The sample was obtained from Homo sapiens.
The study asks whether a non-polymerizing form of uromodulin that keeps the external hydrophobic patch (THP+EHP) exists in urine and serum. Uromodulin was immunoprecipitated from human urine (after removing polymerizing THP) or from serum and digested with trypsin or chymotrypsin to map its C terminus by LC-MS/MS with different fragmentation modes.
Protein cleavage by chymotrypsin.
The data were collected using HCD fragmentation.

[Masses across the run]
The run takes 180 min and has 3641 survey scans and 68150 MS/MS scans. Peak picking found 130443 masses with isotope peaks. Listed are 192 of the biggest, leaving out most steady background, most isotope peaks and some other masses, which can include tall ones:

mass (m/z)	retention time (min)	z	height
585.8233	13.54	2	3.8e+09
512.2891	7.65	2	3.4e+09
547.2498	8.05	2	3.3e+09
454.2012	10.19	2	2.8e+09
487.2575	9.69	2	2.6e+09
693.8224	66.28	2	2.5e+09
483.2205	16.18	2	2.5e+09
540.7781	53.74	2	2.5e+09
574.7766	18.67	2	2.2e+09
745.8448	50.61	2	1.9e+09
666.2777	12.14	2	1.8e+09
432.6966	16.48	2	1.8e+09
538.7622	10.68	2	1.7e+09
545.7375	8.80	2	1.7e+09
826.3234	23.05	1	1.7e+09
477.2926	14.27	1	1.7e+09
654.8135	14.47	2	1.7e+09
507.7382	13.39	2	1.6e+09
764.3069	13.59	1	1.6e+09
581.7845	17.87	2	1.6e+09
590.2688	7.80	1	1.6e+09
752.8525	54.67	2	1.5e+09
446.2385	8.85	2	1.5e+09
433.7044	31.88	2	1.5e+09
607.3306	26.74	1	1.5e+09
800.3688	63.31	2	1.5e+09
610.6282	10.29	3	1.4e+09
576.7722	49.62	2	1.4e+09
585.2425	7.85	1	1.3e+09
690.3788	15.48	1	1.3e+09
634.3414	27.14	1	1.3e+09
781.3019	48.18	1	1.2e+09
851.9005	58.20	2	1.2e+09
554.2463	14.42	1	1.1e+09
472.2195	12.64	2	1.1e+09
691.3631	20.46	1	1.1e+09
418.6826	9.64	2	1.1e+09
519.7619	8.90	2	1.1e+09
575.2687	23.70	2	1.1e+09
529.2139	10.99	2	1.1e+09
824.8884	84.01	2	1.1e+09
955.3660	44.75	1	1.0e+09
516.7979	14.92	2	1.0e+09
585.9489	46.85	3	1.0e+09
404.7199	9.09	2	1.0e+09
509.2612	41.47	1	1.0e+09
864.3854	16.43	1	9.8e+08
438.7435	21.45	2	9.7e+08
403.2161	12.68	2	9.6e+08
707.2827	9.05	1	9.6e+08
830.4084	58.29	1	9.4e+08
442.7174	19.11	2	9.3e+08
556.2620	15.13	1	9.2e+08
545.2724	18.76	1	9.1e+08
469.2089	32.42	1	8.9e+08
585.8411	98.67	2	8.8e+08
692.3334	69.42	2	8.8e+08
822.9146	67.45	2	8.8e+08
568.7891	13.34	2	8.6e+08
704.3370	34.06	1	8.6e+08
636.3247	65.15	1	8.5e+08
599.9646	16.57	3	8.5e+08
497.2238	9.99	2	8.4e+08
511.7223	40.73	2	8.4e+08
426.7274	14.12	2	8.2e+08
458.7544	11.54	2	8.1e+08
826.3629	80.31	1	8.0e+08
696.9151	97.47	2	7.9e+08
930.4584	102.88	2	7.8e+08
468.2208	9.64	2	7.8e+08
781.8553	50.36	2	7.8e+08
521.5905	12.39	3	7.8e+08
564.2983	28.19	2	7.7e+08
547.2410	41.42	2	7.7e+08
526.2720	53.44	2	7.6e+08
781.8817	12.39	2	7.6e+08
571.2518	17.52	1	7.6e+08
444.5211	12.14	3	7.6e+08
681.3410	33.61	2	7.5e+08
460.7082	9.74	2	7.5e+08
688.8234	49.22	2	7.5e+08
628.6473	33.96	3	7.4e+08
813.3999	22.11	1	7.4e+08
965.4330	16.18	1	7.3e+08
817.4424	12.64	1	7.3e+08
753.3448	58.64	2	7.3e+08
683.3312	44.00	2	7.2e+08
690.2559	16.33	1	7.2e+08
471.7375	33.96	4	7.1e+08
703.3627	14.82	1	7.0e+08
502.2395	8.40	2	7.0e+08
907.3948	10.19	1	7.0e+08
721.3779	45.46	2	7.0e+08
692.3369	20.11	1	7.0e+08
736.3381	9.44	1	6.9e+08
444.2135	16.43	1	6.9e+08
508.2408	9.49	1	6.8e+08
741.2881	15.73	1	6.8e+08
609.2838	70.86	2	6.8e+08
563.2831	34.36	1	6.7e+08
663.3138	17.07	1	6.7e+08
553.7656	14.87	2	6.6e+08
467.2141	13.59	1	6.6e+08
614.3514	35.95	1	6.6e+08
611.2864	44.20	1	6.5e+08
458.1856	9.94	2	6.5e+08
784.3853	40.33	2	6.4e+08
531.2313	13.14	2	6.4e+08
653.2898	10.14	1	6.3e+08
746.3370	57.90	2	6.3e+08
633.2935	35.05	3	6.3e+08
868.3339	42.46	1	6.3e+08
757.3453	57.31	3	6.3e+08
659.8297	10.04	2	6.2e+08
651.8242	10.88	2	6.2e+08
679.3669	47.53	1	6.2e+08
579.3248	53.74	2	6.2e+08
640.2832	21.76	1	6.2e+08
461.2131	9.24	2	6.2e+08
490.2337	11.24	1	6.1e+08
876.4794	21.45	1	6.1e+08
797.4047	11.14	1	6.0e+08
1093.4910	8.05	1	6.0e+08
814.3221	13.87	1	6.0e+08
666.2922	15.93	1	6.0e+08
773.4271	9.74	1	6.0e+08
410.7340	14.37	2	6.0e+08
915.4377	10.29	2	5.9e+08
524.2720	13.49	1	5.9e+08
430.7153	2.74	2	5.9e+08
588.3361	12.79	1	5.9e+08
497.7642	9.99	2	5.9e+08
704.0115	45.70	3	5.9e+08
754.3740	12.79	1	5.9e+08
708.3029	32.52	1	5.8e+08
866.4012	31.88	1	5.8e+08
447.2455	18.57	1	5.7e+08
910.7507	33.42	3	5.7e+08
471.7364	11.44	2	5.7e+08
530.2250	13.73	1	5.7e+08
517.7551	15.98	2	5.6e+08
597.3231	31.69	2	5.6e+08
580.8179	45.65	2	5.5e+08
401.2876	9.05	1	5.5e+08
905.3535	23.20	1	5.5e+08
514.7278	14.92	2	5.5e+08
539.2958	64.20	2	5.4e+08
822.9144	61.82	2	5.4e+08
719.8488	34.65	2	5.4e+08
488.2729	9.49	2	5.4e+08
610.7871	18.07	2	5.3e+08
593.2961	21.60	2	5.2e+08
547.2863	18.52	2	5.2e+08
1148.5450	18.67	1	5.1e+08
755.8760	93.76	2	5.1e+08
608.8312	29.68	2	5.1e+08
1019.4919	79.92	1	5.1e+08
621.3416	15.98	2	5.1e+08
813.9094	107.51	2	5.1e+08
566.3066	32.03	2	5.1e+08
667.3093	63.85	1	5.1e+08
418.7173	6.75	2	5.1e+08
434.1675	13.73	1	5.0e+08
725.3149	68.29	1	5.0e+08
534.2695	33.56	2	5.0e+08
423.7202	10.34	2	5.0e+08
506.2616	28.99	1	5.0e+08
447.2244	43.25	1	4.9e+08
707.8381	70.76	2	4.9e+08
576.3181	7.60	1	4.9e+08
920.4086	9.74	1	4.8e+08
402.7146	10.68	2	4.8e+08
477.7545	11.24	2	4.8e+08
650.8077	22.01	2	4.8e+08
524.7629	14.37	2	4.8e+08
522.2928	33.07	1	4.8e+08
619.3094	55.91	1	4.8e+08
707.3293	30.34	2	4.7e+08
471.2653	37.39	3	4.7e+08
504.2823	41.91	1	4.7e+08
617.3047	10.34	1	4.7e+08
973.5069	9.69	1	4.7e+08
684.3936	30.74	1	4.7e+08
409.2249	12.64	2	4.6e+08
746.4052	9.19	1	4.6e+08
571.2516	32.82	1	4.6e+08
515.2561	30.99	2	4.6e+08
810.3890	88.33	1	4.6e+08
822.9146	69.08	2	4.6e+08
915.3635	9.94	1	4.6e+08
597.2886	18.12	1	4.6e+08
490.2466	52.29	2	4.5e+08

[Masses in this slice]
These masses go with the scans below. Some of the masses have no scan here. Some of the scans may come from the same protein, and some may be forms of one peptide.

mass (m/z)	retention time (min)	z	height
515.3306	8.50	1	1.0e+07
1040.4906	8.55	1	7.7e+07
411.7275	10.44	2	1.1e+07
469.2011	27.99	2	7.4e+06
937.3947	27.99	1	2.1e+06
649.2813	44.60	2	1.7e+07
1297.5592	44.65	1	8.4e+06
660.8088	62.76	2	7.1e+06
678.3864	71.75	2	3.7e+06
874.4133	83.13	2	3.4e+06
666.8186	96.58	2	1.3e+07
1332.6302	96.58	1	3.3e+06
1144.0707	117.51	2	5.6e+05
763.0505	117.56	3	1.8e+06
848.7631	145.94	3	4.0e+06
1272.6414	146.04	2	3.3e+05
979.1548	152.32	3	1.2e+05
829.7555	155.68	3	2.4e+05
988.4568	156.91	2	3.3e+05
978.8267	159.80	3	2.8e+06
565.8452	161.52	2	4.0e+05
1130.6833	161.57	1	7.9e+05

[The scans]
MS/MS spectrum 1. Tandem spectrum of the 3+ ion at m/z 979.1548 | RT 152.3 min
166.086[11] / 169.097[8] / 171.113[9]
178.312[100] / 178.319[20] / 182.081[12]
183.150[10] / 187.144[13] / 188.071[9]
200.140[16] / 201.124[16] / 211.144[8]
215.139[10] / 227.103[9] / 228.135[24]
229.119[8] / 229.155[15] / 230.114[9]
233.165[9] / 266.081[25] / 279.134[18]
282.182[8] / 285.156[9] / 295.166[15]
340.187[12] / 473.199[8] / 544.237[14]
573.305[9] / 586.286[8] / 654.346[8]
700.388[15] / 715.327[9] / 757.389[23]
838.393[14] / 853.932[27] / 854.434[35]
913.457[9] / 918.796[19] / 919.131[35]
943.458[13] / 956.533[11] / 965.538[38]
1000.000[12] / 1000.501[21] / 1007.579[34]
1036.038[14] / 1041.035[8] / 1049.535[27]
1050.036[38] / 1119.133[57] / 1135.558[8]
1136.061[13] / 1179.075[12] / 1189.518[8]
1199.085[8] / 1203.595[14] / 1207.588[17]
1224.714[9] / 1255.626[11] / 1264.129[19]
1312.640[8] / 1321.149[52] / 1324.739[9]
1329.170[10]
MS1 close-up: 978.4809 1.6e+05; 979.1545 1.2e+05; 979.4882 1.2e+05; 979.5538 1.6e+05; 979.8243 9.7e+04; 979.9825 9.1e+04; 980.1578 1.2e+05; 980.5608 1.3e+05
Rank 1: DNKDLEC[Carbamidomethyl]VTNLQEVARIVGN[Deamidated]SGLNIY (fairly confident, 95%)
Source protein: Lysosomal protective protein (CTSA, P10619)
Identified fragments: 182.081 [y1], 285.156 [internal GLN], 295.166 [y2], 473.199 [b4], 586.286 [b5], 715.327 [b6], 838.393 [y8], 943.458 [b16^2], 1000.000 [b17^2], 1000.501 [b17^2 isotope], 1049.535 [b18^2], 1050.036 [b18^2 isotope], 1135.558 [b20^2], 1136.061 [b20^2 isotope], 1179.075 [b21^2], 1189.518 [b10], 1207.588 [b22^2], 1255.626 [b23-NH3^2], 1264.129 [b23^2], 1312.640 [b24-NH3^2], 1321.149 [b24^2]

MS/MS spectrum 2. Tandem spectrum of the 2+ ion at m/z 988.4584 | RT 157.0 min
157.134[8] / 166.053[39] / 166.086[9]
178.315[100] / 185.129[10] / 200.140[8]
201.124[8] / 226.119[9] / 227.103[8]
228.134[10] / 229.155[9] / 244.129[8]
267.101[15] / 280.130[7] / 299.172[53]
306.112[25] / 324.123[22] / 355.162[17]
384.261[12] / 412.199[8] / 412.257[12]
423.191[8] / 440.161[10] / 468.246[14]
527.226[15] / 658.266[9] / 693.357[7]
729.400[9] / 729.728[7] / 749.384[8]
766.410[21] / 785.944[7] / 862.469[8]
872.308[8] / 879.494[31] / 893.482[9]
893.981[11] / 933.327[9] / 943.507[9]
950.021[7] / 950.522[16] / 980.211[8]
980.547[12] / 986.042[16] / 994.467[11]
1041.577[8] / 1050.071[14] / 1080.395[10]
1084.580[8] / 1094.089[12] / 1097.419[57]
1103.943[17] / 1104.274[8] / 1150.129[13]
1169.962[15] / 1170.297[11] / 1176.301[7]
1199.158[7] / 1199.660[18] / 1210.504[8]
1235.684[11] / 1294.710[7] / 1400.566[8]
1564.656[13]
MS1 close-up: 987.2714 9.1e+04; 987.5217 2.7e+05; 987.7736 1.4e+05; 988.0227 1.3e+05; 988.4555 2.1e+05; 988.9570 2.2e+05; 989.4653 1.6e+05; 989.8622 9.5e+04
Rank 1: ALNIPEQLPQWDMC[Carbamidomethyl]NF (confident, 99%)
Source protein: Lysosomal protective protein (CTSA, P10619)
Identified fragments: 157.134 [a2], 166.086 [y1], 185.129 [b2], 280.130 [y2], 299.172 [b3], 355.162 [internal PEQ], 384.261 [a4], 412.199 [internal PQW], 412.257 [b4], 440.161 [y3], 468.246 [internal IPEQ], 527.226 [internal PQWD], 658.266 [internal PQWDM], 693.357 [internal PEQLPQ], 749.384 [b7-NH3], 766.410 [b7], 862.469 [b8-NH3], 872.308 [y6], 879.494 [b8], 1080.395 [y8-NH3], 1097.419 [y8], 1210.504 [y9], 1564.656 [y12]

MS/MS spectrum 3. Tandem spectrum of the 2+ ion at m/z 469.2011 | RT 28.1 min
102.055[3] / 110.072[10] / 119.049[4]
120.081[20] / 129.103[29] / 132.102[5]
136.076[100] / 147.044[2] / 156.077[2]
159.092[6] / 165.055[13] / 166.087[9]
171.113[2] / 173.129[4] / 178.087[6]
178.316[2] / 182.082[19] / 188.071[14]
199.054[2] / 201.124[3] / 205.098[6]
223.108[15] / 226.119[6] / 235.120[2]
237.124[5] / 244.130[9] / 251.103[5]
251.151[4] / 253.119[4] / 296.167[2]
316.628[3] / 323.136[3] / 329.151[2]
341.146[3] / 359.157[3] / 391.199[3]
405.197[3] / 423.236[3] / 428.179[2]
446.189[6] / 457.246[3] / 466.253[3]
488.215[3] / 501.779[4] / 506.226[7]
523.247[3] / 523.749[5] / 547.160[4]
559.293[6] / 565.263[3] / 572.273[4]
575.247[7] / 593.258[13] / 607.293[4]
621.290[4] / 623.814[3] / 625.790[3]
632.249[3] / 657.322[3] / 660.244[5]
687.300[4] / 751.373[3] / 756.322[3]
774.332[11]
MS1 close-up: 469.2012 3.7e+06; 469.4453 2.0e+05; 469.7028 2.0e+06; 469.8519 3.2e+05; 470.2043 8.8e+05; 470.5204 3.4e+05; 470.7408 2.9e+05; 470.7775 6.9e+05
Rank 1: YSDDKFY (confident, 98%)
Source protein: Lysosomal protective protein (CTSA, P10619)
Identified fragments: 120.081 [imm. F], 136.076 [imm. Y], 182.082 [y1], 223.108 [a2], 244.130 [internal DK], 251.103 [b2], 329.151 [y2], 359.157 [internal DDK], 391.199 [internal DKF], 446.189 [internal SDDK], 457.246 [y3], 506.226 [internal DDKF], 572.273 [y4], 687.300 [y5], 756.322 [b6], 774.332 [y6]

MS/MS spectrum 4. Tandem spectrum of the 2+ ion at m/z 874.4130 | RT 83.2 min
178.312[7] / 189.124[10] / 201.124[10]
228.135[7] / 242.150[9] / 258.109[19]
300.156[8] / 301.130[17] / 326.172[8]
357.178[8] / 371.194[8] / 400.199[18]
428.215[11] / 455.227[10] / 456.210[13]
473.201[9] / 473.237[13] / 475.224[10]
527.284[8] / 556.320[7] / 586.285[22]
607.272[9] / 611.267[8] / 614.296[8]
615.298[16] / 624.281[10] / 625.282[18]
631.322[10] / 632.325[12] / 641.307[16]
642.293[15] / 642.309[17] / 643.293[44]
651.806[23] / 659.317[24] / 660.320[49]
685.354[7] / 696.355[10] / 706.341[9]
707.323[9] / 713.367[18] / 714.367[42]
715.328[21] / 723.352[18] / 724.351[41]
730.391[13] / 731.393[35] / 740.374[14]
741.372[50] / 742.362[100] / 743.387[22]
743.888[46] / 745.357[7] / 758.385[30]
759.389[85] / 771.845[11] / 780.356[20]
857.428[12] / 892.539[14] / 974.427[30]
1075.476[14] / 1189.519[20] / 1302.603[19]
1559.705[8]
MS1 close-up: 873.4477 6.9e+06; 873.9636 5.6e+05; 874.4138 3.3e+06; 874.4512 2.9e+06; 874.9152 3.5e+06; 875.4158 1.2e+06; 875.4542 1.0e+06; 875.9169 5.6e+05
Against scan 1, this peptide measures about 1187.63 Da lighter. The peaks in common include scan 1's b4, b5, b6 and b10.
Rank 1: DNKDLEC[Carbamidomethyl]VTNLQEVA (confident, 99%)
Source protein: Lysosomal protective protein (CTSA, P10619)
Identified fragments: 189.124 [y2], 300.156 [y3-H2O], 357.178 [internal QEV], 371.194 [internal LQE], 428.215 [y4-H2O], 473.201 [b4], 586.285 [b5], 643.293 [b11-NH3^2], 651.806 [b11^2], 707.323 [b12-NH3^2], 715.328 [b6], 771.845 [b13-NH3^2], 780.356 [b13^2], 974.427 [b8], 1075.476 [b9], 1189.519 [b10], 1302.603 [b11], 1559.705 [b13]

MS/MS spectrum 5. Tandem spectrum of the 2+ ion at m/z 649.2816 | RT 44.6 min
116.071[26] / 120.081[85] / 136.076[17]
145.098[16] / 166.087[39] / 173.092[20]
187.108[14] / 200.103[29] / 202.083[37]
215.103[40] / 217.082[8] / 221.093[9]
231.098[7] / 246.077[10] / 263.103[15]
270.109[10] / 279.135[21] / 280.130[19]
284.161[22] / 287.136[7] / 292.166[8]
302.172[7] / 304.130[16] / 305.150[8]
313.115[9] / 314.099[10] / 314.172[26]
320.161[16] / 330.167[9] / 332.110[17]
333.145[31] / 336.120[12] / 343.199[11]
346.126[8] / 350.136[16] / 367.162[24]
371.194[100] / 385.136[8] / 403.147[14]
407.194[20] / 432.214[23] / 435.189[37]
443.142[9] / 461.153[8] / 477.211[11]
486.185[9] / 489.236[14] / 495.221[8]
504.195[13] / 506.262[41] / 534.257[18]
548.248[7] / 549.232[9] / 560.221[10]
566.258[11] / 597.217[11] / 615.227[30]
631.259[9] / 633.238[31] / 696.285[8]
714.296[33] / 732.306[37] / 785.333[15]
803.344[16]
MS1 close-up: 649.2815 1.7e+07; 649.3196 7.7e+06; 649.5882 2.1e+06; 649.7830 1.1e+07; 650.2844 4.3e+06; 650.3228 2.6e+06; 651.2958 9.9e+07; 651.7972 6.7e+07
Rank 1: ATN[Deamidated]DTEVAQSNF (fairly confident, 95%)
Source protein: Lysosomal protective protein (CTSA, P10619)
Identified fragments: 120.081 [imm. F], 145.098 [a2], 166.087 [y1], 173.092 [b2], 200.103 [internal AQ], 202.083 [internal SN], 217.082 [internal TN[Deamidated]], 231.098 [internal TE], 263.103 [y2-NH3], 270.109 [b3-H2O], 280.130 [y2], 287.136 [internal AQS], 314.099 [internal TN[Deamidated]D-H2O], 330.167 [internal TEV], 332.110 [internal TN[Deamidated]D], 346.126 [internal DTE], 350.136 [y3-NH3], 367.162 [y3], 385.136 [b4-H2O], 403.147 [b4], 461.153 [internal N[Deamidated]DTE], 477.211 [y4-H2O], 486.185 [b5-H2O], 495.221 [y4], 504.195 [b5], 548.248 [y5-H2O], 549.232 [y5-NH3], 566.258 [y5], 615.227 [b6-H2O], 633.238 [b6], 714.296 [b7-H2O], 732.306 [b7], 785.333 [b8-H2O], 803.344 [b8]

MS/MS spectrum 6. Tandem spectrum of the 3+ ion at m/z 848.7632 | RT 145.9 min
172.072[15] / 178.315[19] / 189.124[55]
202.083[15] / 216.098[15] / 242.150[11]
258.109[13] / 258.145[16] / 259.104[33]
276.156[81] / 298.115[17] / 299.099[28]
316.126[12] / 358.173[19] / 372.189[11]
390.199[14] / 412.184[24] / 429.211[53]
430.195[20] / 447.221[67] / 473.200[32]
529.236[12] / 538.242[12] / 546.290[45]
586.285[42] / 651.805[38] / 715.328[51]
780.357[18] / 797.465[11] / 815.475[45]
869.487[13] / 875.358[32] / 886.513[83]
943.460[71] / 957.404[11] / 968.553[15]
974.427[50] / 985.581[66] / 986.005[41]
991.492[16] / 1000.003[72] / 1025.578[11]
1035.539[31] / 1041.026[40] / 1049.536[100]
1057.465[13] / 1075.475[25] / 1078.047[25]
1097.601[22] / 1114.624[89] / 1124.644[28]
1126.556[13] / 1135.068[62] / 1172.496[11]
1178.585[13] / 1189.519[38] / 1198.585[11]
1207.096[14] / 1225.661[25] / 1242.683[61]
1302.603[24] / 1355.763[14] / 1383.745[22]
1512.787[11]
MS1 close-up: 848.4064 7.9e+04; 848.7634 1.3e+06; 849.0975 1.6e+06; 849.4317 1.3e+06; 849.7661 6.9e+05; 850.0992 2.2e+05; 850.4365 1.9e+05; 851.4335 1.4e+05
Compared with scan 4, the neutral mass is about 796.46 Da heavier. Recurring here: that scan's b5, b6, b8, b9, b10, b11, b11^2 and b13^2. Shifted by that mass: scan 4's y2 to 985.581 (y10 here).
Rank 1: DNKDLEC[Carbamidomethyl]VTNLQEVARIVGNSGL (confident, 99%)
Source protein: Lysosomal protective protein (CTSA, P10619)
Identified fragments: 172.072 [internal GN], 189.124 [y2], 202.083 [a2], 216.098 [internal TN], 242.150 [internal LQ], 258.109 [internal QE], 258.145 [y3-H2O], 259.104 [internal GNS], 276.156 [y3], 316.126 [internal GNSG], 358.173 [b3], 372.189 [y4-H2O], 390.199 [y4], 429.211 [y5-H2O], 430.195 [y5-NH3], 447.221 [y5], 473.200 [b4], 529.236 [b9-H2O^2], 538.242 [b9^2], 546.290 [y6], 586.285 [b5], 651.805 [b11^2], 715.328 [b6], 780.357 [b13^2], 797.465 [y8-H2O], 815.475 [y8], 869.487 [y9-NH3], 875.358 [b7], 886.513 [y9], 943.460 [b16^2], 957.404 [b8-NH3], 968.553 [y10-NH3], 974.427 [b8], 985.581 [y10], 991.492 [b17-NH3^2], 1000.003 [b17^2], 1041.026 [b18-NH3^2], 1049.536 [b18^2], 1057.465 [b9-H2O], 1075.475 [b9], 1078.047 [b19^2], 1097.601 [y11-NH3], 1114.624 [y11], 1126.556 [b20-NH3^2], 1135.068 [b20^2], 1172.496 [b10-NH3], 1178.585 [b21^2], 1189.519 [b10], 1198.585 [b22-NH3^2], 1207.096 [b22^2], 1225.661 [y12-NH3], 1242.683 [y12], 1302.603 [b11], 1355.763 [y13]

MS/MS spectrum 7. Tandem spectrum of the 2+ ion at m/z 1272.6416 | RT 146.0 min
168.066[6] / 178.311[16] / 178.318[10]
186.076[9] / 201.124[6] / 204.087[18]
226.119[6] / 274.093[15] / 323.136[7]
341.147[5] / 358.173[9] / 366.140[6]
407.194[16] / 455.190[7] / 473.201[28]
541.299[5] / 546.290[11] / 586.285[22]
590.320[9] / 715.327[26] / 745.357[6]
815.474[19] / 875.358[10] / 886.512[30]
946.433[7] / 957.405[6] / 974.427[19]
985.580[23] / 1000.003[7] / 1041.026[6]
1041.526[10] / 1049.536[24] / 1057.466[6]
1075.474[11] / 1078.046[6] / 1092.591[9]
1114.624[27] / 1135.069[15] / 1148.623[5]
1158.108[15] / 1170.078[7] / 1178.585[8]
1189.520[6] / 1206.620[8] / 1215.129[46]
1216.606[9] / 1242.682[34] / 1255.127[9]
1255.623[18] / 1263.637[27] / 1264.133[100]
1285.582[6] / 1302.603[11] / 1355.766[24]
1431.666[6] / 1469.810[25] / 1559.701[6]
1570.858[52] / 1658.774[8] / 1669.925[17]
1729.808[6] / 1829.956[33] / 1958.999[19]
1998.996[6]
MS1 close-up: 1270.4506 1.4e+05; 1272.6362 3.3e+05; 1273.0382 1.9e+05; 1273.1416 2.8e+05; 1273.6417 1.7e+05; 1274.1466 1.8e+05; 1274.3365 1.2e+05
Same neutral mass as scan 6, at another charge and at about the same time. Shared peaks include scan 6's b21^2, y6, y8, y9, y10, y11, y12 and y13.
Rank 1: DNKDLEC[Carbamidomethyl]VTNLQEVARIVGNSGL (confident, 99%)
Source protein: Lysosomal protective protein (CTSA, P10619)
Identified fragments: 201.124 [internal VT], 341.147 [b3-NH3], 358.173 [b3], 455.190 [b4-H2O], 473.201 [b4], 546.290 [y6], 586.285 [b5], 715.327 [b6], 815.474 [y8], 875.358 [b7], 886.512 [y9], 946.433 [a8], 957.405 [b8-NH3], 974.427 [b8], 985.580 [y10], 1000.003 [b17^2], 1041.026 [b18-NH3^2], 1041.526 [b18-NH3^2 isotope], 1049.536 [b18^2], 1057.466 [b9-H2O], 1075.474 [b9], 1078.046 [b19^2], 1114.624 [y11], 1135.069 [b20^2], 1158.108 [y21^2], 1170.078 [b21-NH3^2], 1178.585 [b21^2], 1189.520 [b10], 1206.620 [y22-NH3^2], 1215.129 [y22^2], 1242.682 [y12], 1263.637 [parent-H2O^2], 1264.133 [parent-NH3^2], 1285.582 [b11-NH3], 1302.603 [b11], 1355.766 [y13], 1469.810 [y14], 1559.701 [b13], 1570.858 [y15], 1658.774 [b14], 1669.925 [y16], 1729.808 [b15], 1829.956 [y17], 1958.999 [y18], 1998.996 [b17]

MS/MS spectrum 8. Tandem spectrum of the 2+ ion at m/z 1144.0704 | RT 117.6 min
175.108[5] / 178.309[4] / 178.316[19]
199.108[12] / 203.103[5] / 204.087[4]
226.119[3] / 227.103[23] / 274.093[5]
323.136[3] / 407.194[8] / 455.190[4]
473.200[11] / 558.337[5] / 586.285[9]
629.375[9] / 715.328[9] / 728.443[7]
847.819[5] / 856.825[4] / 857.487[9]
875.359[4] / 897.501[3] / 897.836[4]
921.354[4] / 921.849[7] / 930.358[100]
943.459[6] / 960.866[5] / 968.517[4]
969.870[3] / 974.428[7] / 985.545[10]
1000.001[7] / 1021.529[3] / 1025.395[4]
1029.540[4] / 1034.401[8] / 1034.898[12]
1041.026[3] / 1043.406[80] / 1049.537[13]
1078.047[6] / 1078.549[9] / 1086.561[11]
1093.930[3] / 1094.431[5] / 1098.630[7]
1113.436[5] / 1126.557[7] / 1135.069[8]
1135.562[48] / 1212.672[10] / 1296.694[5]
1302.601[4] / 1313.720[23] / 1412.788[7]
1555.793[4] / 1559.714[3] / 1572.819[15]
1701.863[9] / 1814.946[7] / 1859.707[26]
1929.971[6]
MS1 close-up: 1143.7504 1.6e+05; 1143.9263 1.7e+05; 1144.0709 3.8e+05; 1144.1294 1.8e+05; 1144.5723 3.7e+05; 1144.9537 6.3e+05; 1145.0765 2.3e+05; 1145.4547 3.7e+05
Relative to scan 6, this peptide measures about 257.14 Da lighter. The peaks in common include scan 6's b6, b7, b8, b11, b16^2, b17^2, b18^2 and b19^2. Shifted by that mass: scan 6's y8 to 558.337 (y5 here), y9 to 629.375 (y6 here), y10 to 728.443 (y7 here), y11 to 857.487 (y8 here), y12 to 985.545 (y9 here).
Rank 1: DNKDLEC[Carbamidomethyl]VTNLQEVARIVGN (confident, 99%)
Source protein: Lysosomal protective protein (CTSA, P10619)
Identified fragments: 455.190 [b4-H2O], 473.200 [b4], 558.337 [y5], 586.285 [b5], 629.375 [y6], 715.328 [b6], 728.443 [y7], 857.487 [y8], 875.359 [b7], 943.459 [b16^2], 968.517 [y9-NH3], 974.428 [b8], 985.545 [y9], 1000.001 [b17^2], 1029.540 [y18^2], 1041.026 [b18-NH3^2], 1049.537 [b18^2], 1078.047 [b19^2], 1078.549 [b19^2 isotope], 1086.561 [y19^2], 1098.630 [y10], 1135.069 [parent-H2O^2], 1135.562 [parent-NH3^2], 1212.672 [y11], 1296.694 [y12-NH3], 1302.601 [b11], 1313.720 [y12], 1412.788 [y13], 1555.793 [y14-NH3], 1559.714 [b13], 1572.819 [y14], 1701.863 [y15], 1814.946 [y16], 1929.971 [y17]

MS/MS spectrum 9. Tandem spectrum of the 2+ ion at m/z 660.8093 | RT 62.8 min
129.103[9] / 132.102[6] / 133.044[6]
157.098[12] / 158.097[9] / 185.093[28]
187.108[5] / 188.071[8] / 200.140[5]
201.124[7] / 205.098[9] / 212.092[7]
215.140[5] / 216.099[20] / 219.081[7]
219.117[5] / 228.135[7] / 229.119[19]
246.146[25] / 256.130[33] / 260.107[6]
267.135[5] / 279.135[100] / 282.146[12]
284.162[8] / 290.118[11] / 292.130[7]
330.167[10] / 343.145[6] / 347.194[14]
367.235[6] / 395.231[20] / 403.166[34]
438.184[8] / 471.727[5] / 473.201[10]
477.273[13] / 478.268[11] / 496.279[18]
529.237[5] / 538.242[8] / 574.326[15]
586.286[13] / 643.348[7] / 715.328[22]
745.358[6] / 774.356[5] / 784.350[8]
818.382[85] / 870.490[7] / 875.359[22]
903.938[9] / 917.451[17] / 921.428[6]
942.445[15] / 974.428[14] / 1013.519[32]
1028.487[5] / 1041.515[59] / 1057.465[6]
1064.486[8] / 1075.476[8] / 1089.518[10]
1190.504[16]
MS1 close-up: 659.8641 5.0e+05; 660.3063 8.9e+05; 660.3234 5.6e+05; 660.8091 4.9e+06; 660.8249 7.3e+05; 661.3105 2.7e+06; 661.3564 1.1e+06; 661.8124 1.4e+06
Relative to scan 4, the neutral mass is about 427.21 Da lighter. Shared peaks include scan 4's b4, b5, b6, b8 and b9.
Rank 1: DNKDLEC[Carbamidomethyl]VTNL (confident, 99%)
Source protein: Lysosomal protective protein (CTSA, P10619)
Identified fragments: 132.102 [y1], 133.044 [imm. C(cam)], 228.135 [y2-H2O], 229.119 [y2-NH3], 246.146 [y2], 330.167 [y3-NH3], 347.194 [y3], 403.166 [internal LEC[Carbamidomethyl]], 438.184 [b7^2], 473.201 [b4], 529.237 [b9-H2O^2], 538.242 [b9^2], 586.286 [b5], 715.328 [b6], 875.359 [b7], 974.428 [b8], 1057.465 [b9-H2O], 1075.476 [b9]

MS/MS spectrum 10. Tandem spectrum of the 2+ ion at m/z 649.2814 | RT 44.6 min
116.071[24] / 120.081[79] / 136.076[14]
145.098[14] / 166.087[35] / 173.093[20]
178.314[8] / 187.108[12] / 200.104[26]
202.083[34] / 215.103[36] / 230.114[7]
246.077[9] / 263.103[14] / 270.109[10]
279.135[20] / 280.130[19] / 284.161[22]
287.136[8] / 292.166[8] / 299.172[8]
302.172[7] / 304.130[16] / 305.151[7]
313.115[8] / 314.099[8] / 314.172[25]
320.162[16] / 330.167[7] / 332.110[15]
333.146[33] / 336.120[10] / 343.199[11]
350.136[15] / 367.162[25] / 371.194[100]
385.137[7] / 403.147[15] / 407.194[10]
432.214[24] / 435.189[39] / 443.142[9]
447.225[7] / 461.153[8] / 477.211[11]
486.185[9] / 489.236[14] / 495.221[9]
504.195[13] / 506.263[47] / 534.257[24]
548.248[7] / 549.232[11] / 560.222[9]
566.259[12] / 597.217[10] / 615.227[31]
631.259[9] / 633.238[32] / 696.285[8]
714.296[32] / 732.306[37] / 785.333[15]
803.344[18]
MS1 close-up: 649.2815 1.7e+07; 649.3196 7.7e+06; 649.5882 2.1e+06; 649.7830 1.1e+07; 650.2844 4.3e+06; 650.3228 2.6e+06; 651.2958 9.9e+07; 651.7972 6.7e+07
The same precursor as scan 5 and at about the same time. Recurring here: scan 5's b6, b7, b8, y1, y2, y3, y4 and y5.
Rank 1: ATN[Deamidated]DTEVAQSNF (fairly confident, 95%)
Source protein: Lysosomal protective protein (CTSA, P10619)
Identified fragments: 120.081 [imm. F], 145.098 [a2], 166.087 [y1], 173.093 [b2], 200.104 [internal AQ], 202.083 [internal SN], 263.103 [y2-NH3], 270.109 [b3-H2O], 280.130 [y2], 287.136 [internal AQS], 299.172 [internal VAQ], 314.099 [internal TN[Deamidated]D-H2O], 330.167 [internal TEV], 332.110 [internal TN[Deamidated]D], 350.136 [y3-NH3], 367.162 [y3], 385.137 [b4-H2O], 403.147 [b4], 461.153 [internal N[Deamidated]DTE], 477.211 [y4-H2O], 486.185 [b5-H2O], 495.221 [y4], 504.195 [b5], 548.248 [y5-H2O], 549.232 [y5-NH3], 566.259 [y5], 615.227 [b6-H2O], 633.238 [b6], 714.296 [b7-H2O], 732.306 [b7], 785.333 [b8-H2O], 803.344 [b8]

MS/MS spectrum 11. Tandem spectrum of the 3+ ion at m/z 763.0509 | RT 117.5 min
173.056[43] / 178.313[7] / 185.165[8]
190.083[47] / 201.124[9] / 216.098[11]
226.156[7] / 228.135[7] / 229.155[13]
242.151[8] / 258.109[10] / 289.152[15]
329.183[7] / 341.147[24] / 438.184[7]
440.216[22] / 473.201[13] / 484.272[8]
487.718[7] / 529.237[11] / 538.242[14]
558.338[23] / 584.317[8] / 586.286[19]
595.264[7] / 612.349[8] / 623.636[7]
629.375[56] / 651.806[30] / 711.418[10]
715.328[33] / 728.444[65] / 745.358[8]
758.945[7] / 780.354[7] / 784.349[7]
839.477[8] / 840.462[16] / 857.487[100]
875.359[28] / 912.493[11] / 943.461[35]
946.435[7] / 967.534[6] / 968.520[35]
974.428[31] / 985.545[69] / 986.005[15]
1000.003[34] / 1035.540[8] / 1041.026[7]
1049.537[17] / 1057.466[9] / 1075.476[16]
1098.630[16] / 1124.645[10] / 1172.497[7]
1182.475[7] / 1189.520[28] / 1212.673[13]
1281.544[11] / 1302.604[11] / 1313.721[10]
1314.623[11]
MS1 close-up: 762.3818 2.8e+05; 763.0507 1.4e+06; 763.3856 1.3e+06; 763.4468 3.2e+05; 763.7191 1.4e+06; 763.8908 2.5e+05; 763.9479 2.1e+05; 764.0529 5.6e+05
Same neutral mass as scan 8, at another charge and at about the same time. Recurring here: scan 8's y5, y6, y7, y8, y9, y10, y11 and y12.
Rank 1: DNKDLEC[Carbamidomethyl]VTNLQEVARIVGN (confident, 99%)
Source protein: Lysosomal protective protein (CTSA, P10619)
Identified fragments: 173.056 [y2-NH3], 190.083 [y2], 201.124 [internal VT], 216.098 [internal TN], 228.135 [internal NL], 242.151 [internal LQ], 258.109 [internal QE], 289.152 [y3], 329.183 [internal TNL], 341.147 [b3-NH3], 438.184 [b7^2], 473.201 [b4], 484.272 [y9-H2O^2], 487.718 [b8^2], 529.237 [b9-H2O^2], 538.242 [b9^2], 558.338 [y5], 586.286 [b5], 595.264 [b10^2], 612.349 [y6-NH3], 629.375 [y6], 651.806 [b11^2], 711.418 [y7-NH3], 715.328 [b6], 728.444 [y7], 780.354 [b13^2], 839.477 [y8-H2O], 840.462 [y8-NH3], 857.487 [y8], 875.359 [b7], 943.461 [b16^2], 946.435 [a8], 967.534 [y9-H2O], 968.520 [y9-NH3], 974.428 [b8], 985.545 [y9], 1000.003 [b17^2], 1041.026 [b18-NH3^2], 1049.537 [b18^2], 1057.466 [b9-H2O], 1075.476 [b9], 1098.630 [y10], 1172.497 [b10-NH3], 1189.520 [b10], 1212.673 [y11], 1302.604 [b11], 1313.721 [y12]

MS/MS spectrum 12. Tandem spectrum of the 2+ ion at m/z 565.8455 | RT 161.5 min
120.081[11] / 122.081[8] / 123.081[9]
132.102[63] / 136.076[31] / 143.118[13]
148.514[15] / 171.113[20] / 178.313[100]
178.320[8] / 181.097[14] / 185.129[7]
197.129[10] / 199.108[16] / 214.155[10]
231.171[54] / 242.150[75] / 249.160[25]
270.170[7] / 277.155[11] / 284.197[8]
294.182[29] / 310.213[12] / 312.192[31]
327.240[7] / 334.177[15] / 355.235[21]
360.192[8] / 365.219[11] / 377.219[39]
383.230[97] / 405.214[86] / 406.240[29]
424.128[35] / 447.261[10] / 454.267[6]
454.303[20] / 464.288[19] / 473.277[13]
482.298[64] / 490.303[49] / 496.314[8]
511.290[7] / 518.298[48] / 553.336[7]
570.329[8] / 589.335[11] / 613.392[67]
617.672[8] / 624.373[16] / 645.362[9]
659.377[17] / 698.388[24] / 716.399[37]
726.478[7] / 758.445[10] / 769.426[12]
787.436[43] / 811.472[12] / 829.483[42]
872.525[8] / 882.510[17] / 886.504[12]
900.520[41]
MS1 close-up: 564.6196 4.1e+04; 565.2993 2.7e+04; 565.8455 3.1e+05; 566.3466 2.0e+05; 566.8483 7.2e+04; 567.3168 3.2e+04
Rank 1: AGIYIPTLAVL (confident, 99%)
Source protein: Lysosomal protective protein (CTSA, P10619)
Identified fragments: 132.102 [y1], 136.076 [imm. Y], 214.155 [a3], 231.171 [y2], 242.150 [b3], 284.197 [y3-H2O], 294.182 [internal IPT-H2O], 312.192 [internal IPT], 334.177 [internal GIY], 377.219 [a4], 383.230 [internal PTLA], 405.214 [b4], 447.261 [internal GIYI], 482.298 [internal PTLAV], 490.303 [a5], 518.298 [b5], 613.392 [y6], 698.388 [b7-H2O], 716.399 [b7], 726.478 [y7], 811.472 [b8-H2O], 829.483 [b8], 872.525 [a9], 882.510 [b9-H2O], 900.520 [b9]

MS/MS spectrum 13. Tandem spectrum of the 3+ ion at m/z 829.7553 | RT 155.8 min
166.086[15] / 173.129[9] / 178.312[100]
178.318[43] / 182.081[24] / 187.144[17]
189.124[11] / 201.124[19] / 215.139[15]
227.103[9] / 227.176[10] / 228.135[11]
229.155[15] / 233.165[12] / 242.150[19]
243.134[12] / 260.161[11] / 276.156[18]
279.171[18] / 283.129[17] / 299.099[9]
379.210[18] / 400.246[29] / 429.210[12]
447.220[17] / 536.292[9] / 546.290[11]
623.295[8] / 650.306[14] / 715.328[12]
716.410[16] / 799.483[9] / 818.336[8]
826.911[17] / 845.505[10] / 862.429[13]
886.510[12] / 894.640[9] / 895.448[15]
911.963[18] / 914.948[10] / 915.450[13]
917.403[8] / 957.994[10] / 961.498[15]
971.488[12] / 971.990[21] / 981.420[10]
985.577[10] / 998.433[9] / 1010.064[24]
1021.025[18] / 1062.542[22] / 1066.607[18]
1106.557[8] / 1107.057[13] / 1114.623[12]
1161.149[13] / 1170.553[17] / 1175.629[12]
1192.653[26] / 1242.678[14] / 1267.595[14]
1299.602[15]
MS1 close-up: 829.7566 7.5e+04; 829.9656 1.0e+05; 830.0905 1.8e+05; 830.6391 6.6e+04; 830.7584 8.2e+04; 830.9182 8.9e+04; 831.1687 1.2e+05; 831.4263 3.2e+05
Compared with scan 6, this peptide measures about 57.02 Da lighter. Recurring here: scan 6's y2, y3, y5, y6, y9, y10, y11 and y12. Shifted by that mass, divided by the ion's charge: that scan's b7 to 818.336, b8 to 917.403, b11^2 to 623.295, b16^2 to 914.948, b17^2 to 971.488.
Rank 1: DNKDLECVTNLQEVARIVGNSGL (confident, 99%)
Source protein: Lysosomal protective protein (CTSA, P10619)
Identified fragments: 189.124 [y2], 276.156 [y3], 429.210 [y5-H2O], 447.220 [y5], 546.290 [y6], 623.295 [b11^2], 715.328 [b6], 818.336 [b7], 886.510 [y9], 914.948 [b16^2], 915.450 [b16^2 isotope], 917.403 [b8], 971.488 [b17^2], 971.990 [b17^2 isotope], 985.577 [y10], 1021.025 [b18^2], 1106.557 [b20^2], 1107.057 [b20^2 isotope], 1114.623 [y11], 1242.678 [y12]

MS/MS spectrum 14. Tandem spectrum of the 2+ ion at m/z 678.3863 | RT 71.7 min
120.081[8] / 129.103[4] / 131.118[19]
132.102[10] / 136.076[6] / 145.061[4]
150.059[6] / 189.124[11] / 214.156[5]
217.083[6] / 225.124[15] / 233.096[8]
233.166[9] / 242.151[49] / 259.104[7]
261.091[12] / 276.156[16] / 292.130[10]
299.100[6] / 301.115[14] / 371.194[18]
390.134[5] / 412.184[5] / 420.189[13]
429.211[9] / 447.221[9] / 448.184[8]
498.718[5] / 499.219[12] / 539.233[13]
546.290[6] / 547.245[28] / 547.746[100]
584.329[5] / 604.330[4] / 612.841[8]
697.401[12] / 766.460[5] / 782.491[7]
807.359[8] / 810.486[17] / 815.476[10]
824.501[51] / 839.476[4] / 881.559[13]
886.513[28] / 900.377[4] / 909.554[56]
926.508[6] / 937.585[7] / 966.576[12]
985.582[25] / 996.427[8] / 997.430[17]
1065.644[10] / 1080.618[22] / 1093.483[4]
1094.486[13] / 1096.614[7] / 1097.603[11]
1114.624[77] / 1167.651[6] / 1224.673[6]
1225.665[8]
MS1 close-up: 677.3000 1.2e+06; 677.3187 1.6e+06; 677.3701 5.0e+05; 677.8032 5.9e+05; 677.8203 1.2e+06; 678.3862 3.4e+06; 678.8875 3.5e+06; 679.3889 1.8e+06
Relative to scan 13, the neutral mass is about 1131.49 Da lighter. Shared peaks include that scan's y2, y3, y5, y6, y9, y10 and y11.
Rank 1: LQEVARIVGNSGL (confident, 99%)
Source protein: Lysosomal protective protein (CTSA, P10619)
Identified fragments: 132.102 [y1], 145.061 [internal SG], 189.124 [y2], 214.156 [a2], 225.124 [b2-NH3], 242.151 [b2], 259.104 [internal GNS], 276.156 [y3], 371.194 [b3], 429.211 [y5-H2O], 447.221 [y5], 546.290 [y6], 584.329 [b11^2], 604.330 [b12-NH3^2], 612.841 [b12^2], 697.401 [b6], 782.491 [a7], 810.486 [b7], 815.476 [y8], 881.559 [a8], 886.513 [y9], 909.554 [b8], 966.576 [b9], 985.582 [y10], 1080.618 [b10], 1096.614 [y11-H2O], 1097.603 [y11-NH3], 1114.624 [y11], 1167.651 [b11], 1224.673 [b12], 1225.665 [y12-NH3]

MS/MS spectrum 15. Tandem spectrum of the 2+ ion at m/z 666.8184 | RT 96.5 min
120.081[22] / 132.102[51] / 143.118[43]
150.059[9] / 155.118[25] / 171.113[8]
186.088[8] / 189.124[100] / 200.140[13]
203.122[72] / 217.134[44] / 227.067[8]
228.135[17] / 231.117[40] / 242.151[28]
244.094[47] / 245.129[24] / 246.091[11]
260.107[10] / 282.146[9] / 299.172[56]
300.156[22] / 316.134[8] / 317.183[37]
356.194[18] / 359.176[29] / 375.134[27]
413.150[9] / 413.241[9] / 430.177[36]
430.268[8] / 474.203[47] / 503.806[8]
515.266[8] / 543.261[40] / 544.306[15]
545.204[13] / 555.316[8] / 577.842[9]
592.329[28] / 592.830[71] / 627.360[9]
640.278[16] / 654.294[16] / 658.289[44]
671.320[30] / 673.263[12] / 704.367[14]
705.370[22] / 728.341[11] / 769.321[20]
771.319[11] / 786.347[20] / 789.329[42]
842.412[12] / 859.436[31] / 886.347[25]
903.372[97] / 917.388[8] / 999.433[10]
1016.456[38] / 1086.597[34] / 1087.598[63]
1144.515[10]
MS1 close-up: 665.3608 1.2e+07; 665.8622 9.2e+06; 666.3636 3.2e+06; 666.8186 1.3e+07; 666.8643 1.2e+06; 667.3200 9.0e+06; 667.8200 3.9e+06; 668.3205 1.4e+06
Rank 1: VMQDPSMNLQGL (confident, 99%)
Source protein: Lysosomal protective protein (CTSA, P10619)
Identified fragments: 132.102 [y1], 171.113 [y2-H2O], 186.088 [internal QG], 189.124 [y2], 200.140 [internal NL-CO], 203.122 [a2], 228.135 [internal NL], 231.117 [b2], 242.151 [internal LQ], 244.094 [internal QD], 246.091 [internal MN], 260.107 [internal MQ], 299.172 [y3-H2O], 300.156 [y3-NH3], 316.134 [internal PSM], 317.183 [y3], 356.194 [internal NLQ], 359.176 [b3], 375.134 [internal MQD], 413.241 [y4-NH3], 430.177 [internal PSMN], 430.268 [y4], 474.203 [b4], 543.261 [internal PSMNL], 544.306 [y5], 640.278 [b6-H2O], 658.289 [b6], 671.320 [internal PSMNLQ], 771.319 [b7-H2O], 789.329 [b7], 842.412 [y8-NH3], 859.436 [y8], 886.347 [b8-NH3], 903.372 [b8], 999.433 [b9-NH3], 1016.456 [b9], 1144.515 [b10]

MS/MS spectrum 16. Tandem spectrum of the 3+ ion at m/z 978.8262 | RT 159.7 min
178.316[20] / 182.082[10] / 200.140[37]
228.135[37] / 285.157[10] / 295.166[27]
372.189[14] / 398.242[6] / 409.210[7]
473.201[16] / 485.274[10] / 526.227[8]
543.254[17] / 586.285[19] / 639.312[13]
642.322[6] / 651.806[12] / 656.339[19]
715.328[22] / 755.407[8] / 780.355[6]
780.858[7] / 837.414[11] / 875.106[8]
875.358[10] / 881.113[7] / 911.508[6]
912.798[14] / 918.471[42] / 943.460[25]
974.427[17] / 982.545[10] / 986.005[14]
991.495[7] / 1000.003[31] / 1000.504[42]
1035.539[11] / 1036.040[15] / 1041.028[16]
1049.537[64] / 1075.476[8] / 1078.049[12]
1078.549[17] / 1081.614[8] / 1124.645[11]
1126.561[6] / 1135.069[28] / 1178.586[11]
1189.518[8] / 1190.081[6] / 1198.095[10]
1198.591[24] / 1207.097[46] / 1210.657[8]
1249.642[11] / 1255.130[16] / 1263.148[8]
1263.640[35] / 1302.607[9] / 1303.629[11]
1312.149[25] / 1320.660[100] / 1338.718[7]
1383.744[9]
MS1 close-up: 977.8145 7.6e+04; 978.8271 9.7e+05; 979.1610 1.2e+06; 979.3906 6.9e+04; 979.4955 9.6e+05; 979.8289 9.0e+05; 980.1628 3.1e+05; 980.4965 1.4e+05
Against scan 1, this peptide measures about 0.99 Da lighter. Shared peaks include that scan's b5, b6, b10, b16^2, b17^2, b18^2, y1 and y2. Shifted by that mass, divided by the ion's charge: that scan's b20^2 to 1135.069, b21^2 to 1178.586, b22^2 to 1207.097, b23^2 to 1263.640, b24^2 to 1320.660.
Rank 1: DNKDLEC[Carbamidomethyl]VTNLQEVARIVGNSGLNIY (confident, 99%)
Source protein: Lysosomal protective protein (CTSA, P10619)
Identified fragments: 182.082 [y1], 200.140 [internal NL-CO], 228.135 [internal NL], 285.157 [internal GLN], 295.166 [y2], 372.189 [internal NSGL], 398.242 [internal GLNI], 409.210 [y3], 473.201 [b4], 586.285 [b5], 651.806 [b11^2], 715.328 [b6], 780.355 [b13^2], 780.858 [b13^2 isotope], 837.414 [y8], 875.358 [b7], 918.471 [y9-H2O], 943.460 [b16^2], 974.427 [b8], 991.495 [b17-NH3^2], 1000.003 [b17^2], 1000.504 [b17^2 isotope], 1041.028 [b18-NH3^2], 1049.537 [b18^2], 1075.476 [b9], 1078.049 [b19^2], 1078.549 [b19^2 isotope], 1126.561 [b20-NH3^2], 1135.069 [b20^2], 1178.586 [b21^2], 1189.518 [b10], 1198.095 [b22-H2O^2], 1198.591 [b22-NH3^2], 1207.097 [b22^2], 1255.130 [b23-NH3^2], 1263.640 [b23^2], 1302.607 [b11], 1312.149 [b24-NH3^2], 1320.660 [b24^2]

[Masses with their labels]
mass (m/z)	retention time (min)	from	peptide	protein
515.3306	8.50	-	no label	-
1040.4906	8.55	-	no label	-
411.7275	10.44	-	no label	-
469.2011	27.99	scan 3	YSDDKFY	CTSA
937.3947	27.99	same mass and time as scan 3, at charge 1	YSDDKFY	CTSA
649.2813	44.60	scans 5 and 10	ATN[Deamidated]DTEVAQSNF	CTSA
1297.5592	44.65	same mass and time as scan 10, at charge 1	ATN[Deamidated]DTEVAQSNF	CTSA
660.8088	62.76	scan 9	DNKDLEC[Carbamidomethyl]VTNL	CTSA
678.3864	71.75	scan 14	LQEVARIVGNSGL	CTSA
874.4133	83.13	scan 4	DNKDLEC[Carbamidomethyl]VTNLQEVA	CTSA
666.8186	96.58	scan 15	VMQDPSMNLQGL	CTSA
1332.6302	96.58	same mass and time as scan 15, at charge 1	VMQDPSMNLQGL	CTSA
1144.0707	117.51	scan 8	DNKDLEC[Carbamidomethyl]VTNLQEVARIVGN	CTSA
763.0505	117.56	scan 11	DNKDLEC[Carbamidomethyl]VTNLQEVARIVGN	CTSA
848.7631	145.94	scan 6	DNKDLEC[Carbamidomethyl]VTNLQEVARIVGNSGL	CTSA
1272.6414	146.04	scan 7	DNKDLEC[Carbamidomethyl]VTNLQEVARIVGNSGL	CTSA
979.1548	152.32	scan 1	DNKDLEC[Carbamidomethyl]VTNLQEVARIVGN[Deamidated]SGLNIY	CTSA
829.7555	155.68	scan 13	DNKDLECVTNLQEVARIVGNSGL	CTSA
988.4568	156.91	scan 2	ALNIPEQLPQWDMC[Carbamidomethyl]NF	CTSA
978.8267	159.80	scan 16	DNKDLEC[Carbamidomethyl]VTNLQEVARIVGNSGLNIY	CTSA
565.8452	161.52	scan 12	AGIYIPTLAVL	CTSA
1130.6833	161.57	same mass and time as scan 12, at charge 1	AGIYIPTLAVL	CTSA

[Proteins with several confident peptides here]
- Scans 1, 2, 3, 4, 5, 6, 7, 8, 9, 10, 11, 12, 13, 14, 15 and 16: 11 peptides of Lysosomal protective protein (CTSA, P10619). These scans cover residues 136-154, 180-202, 250-275 and 349-364 of its 480 residues.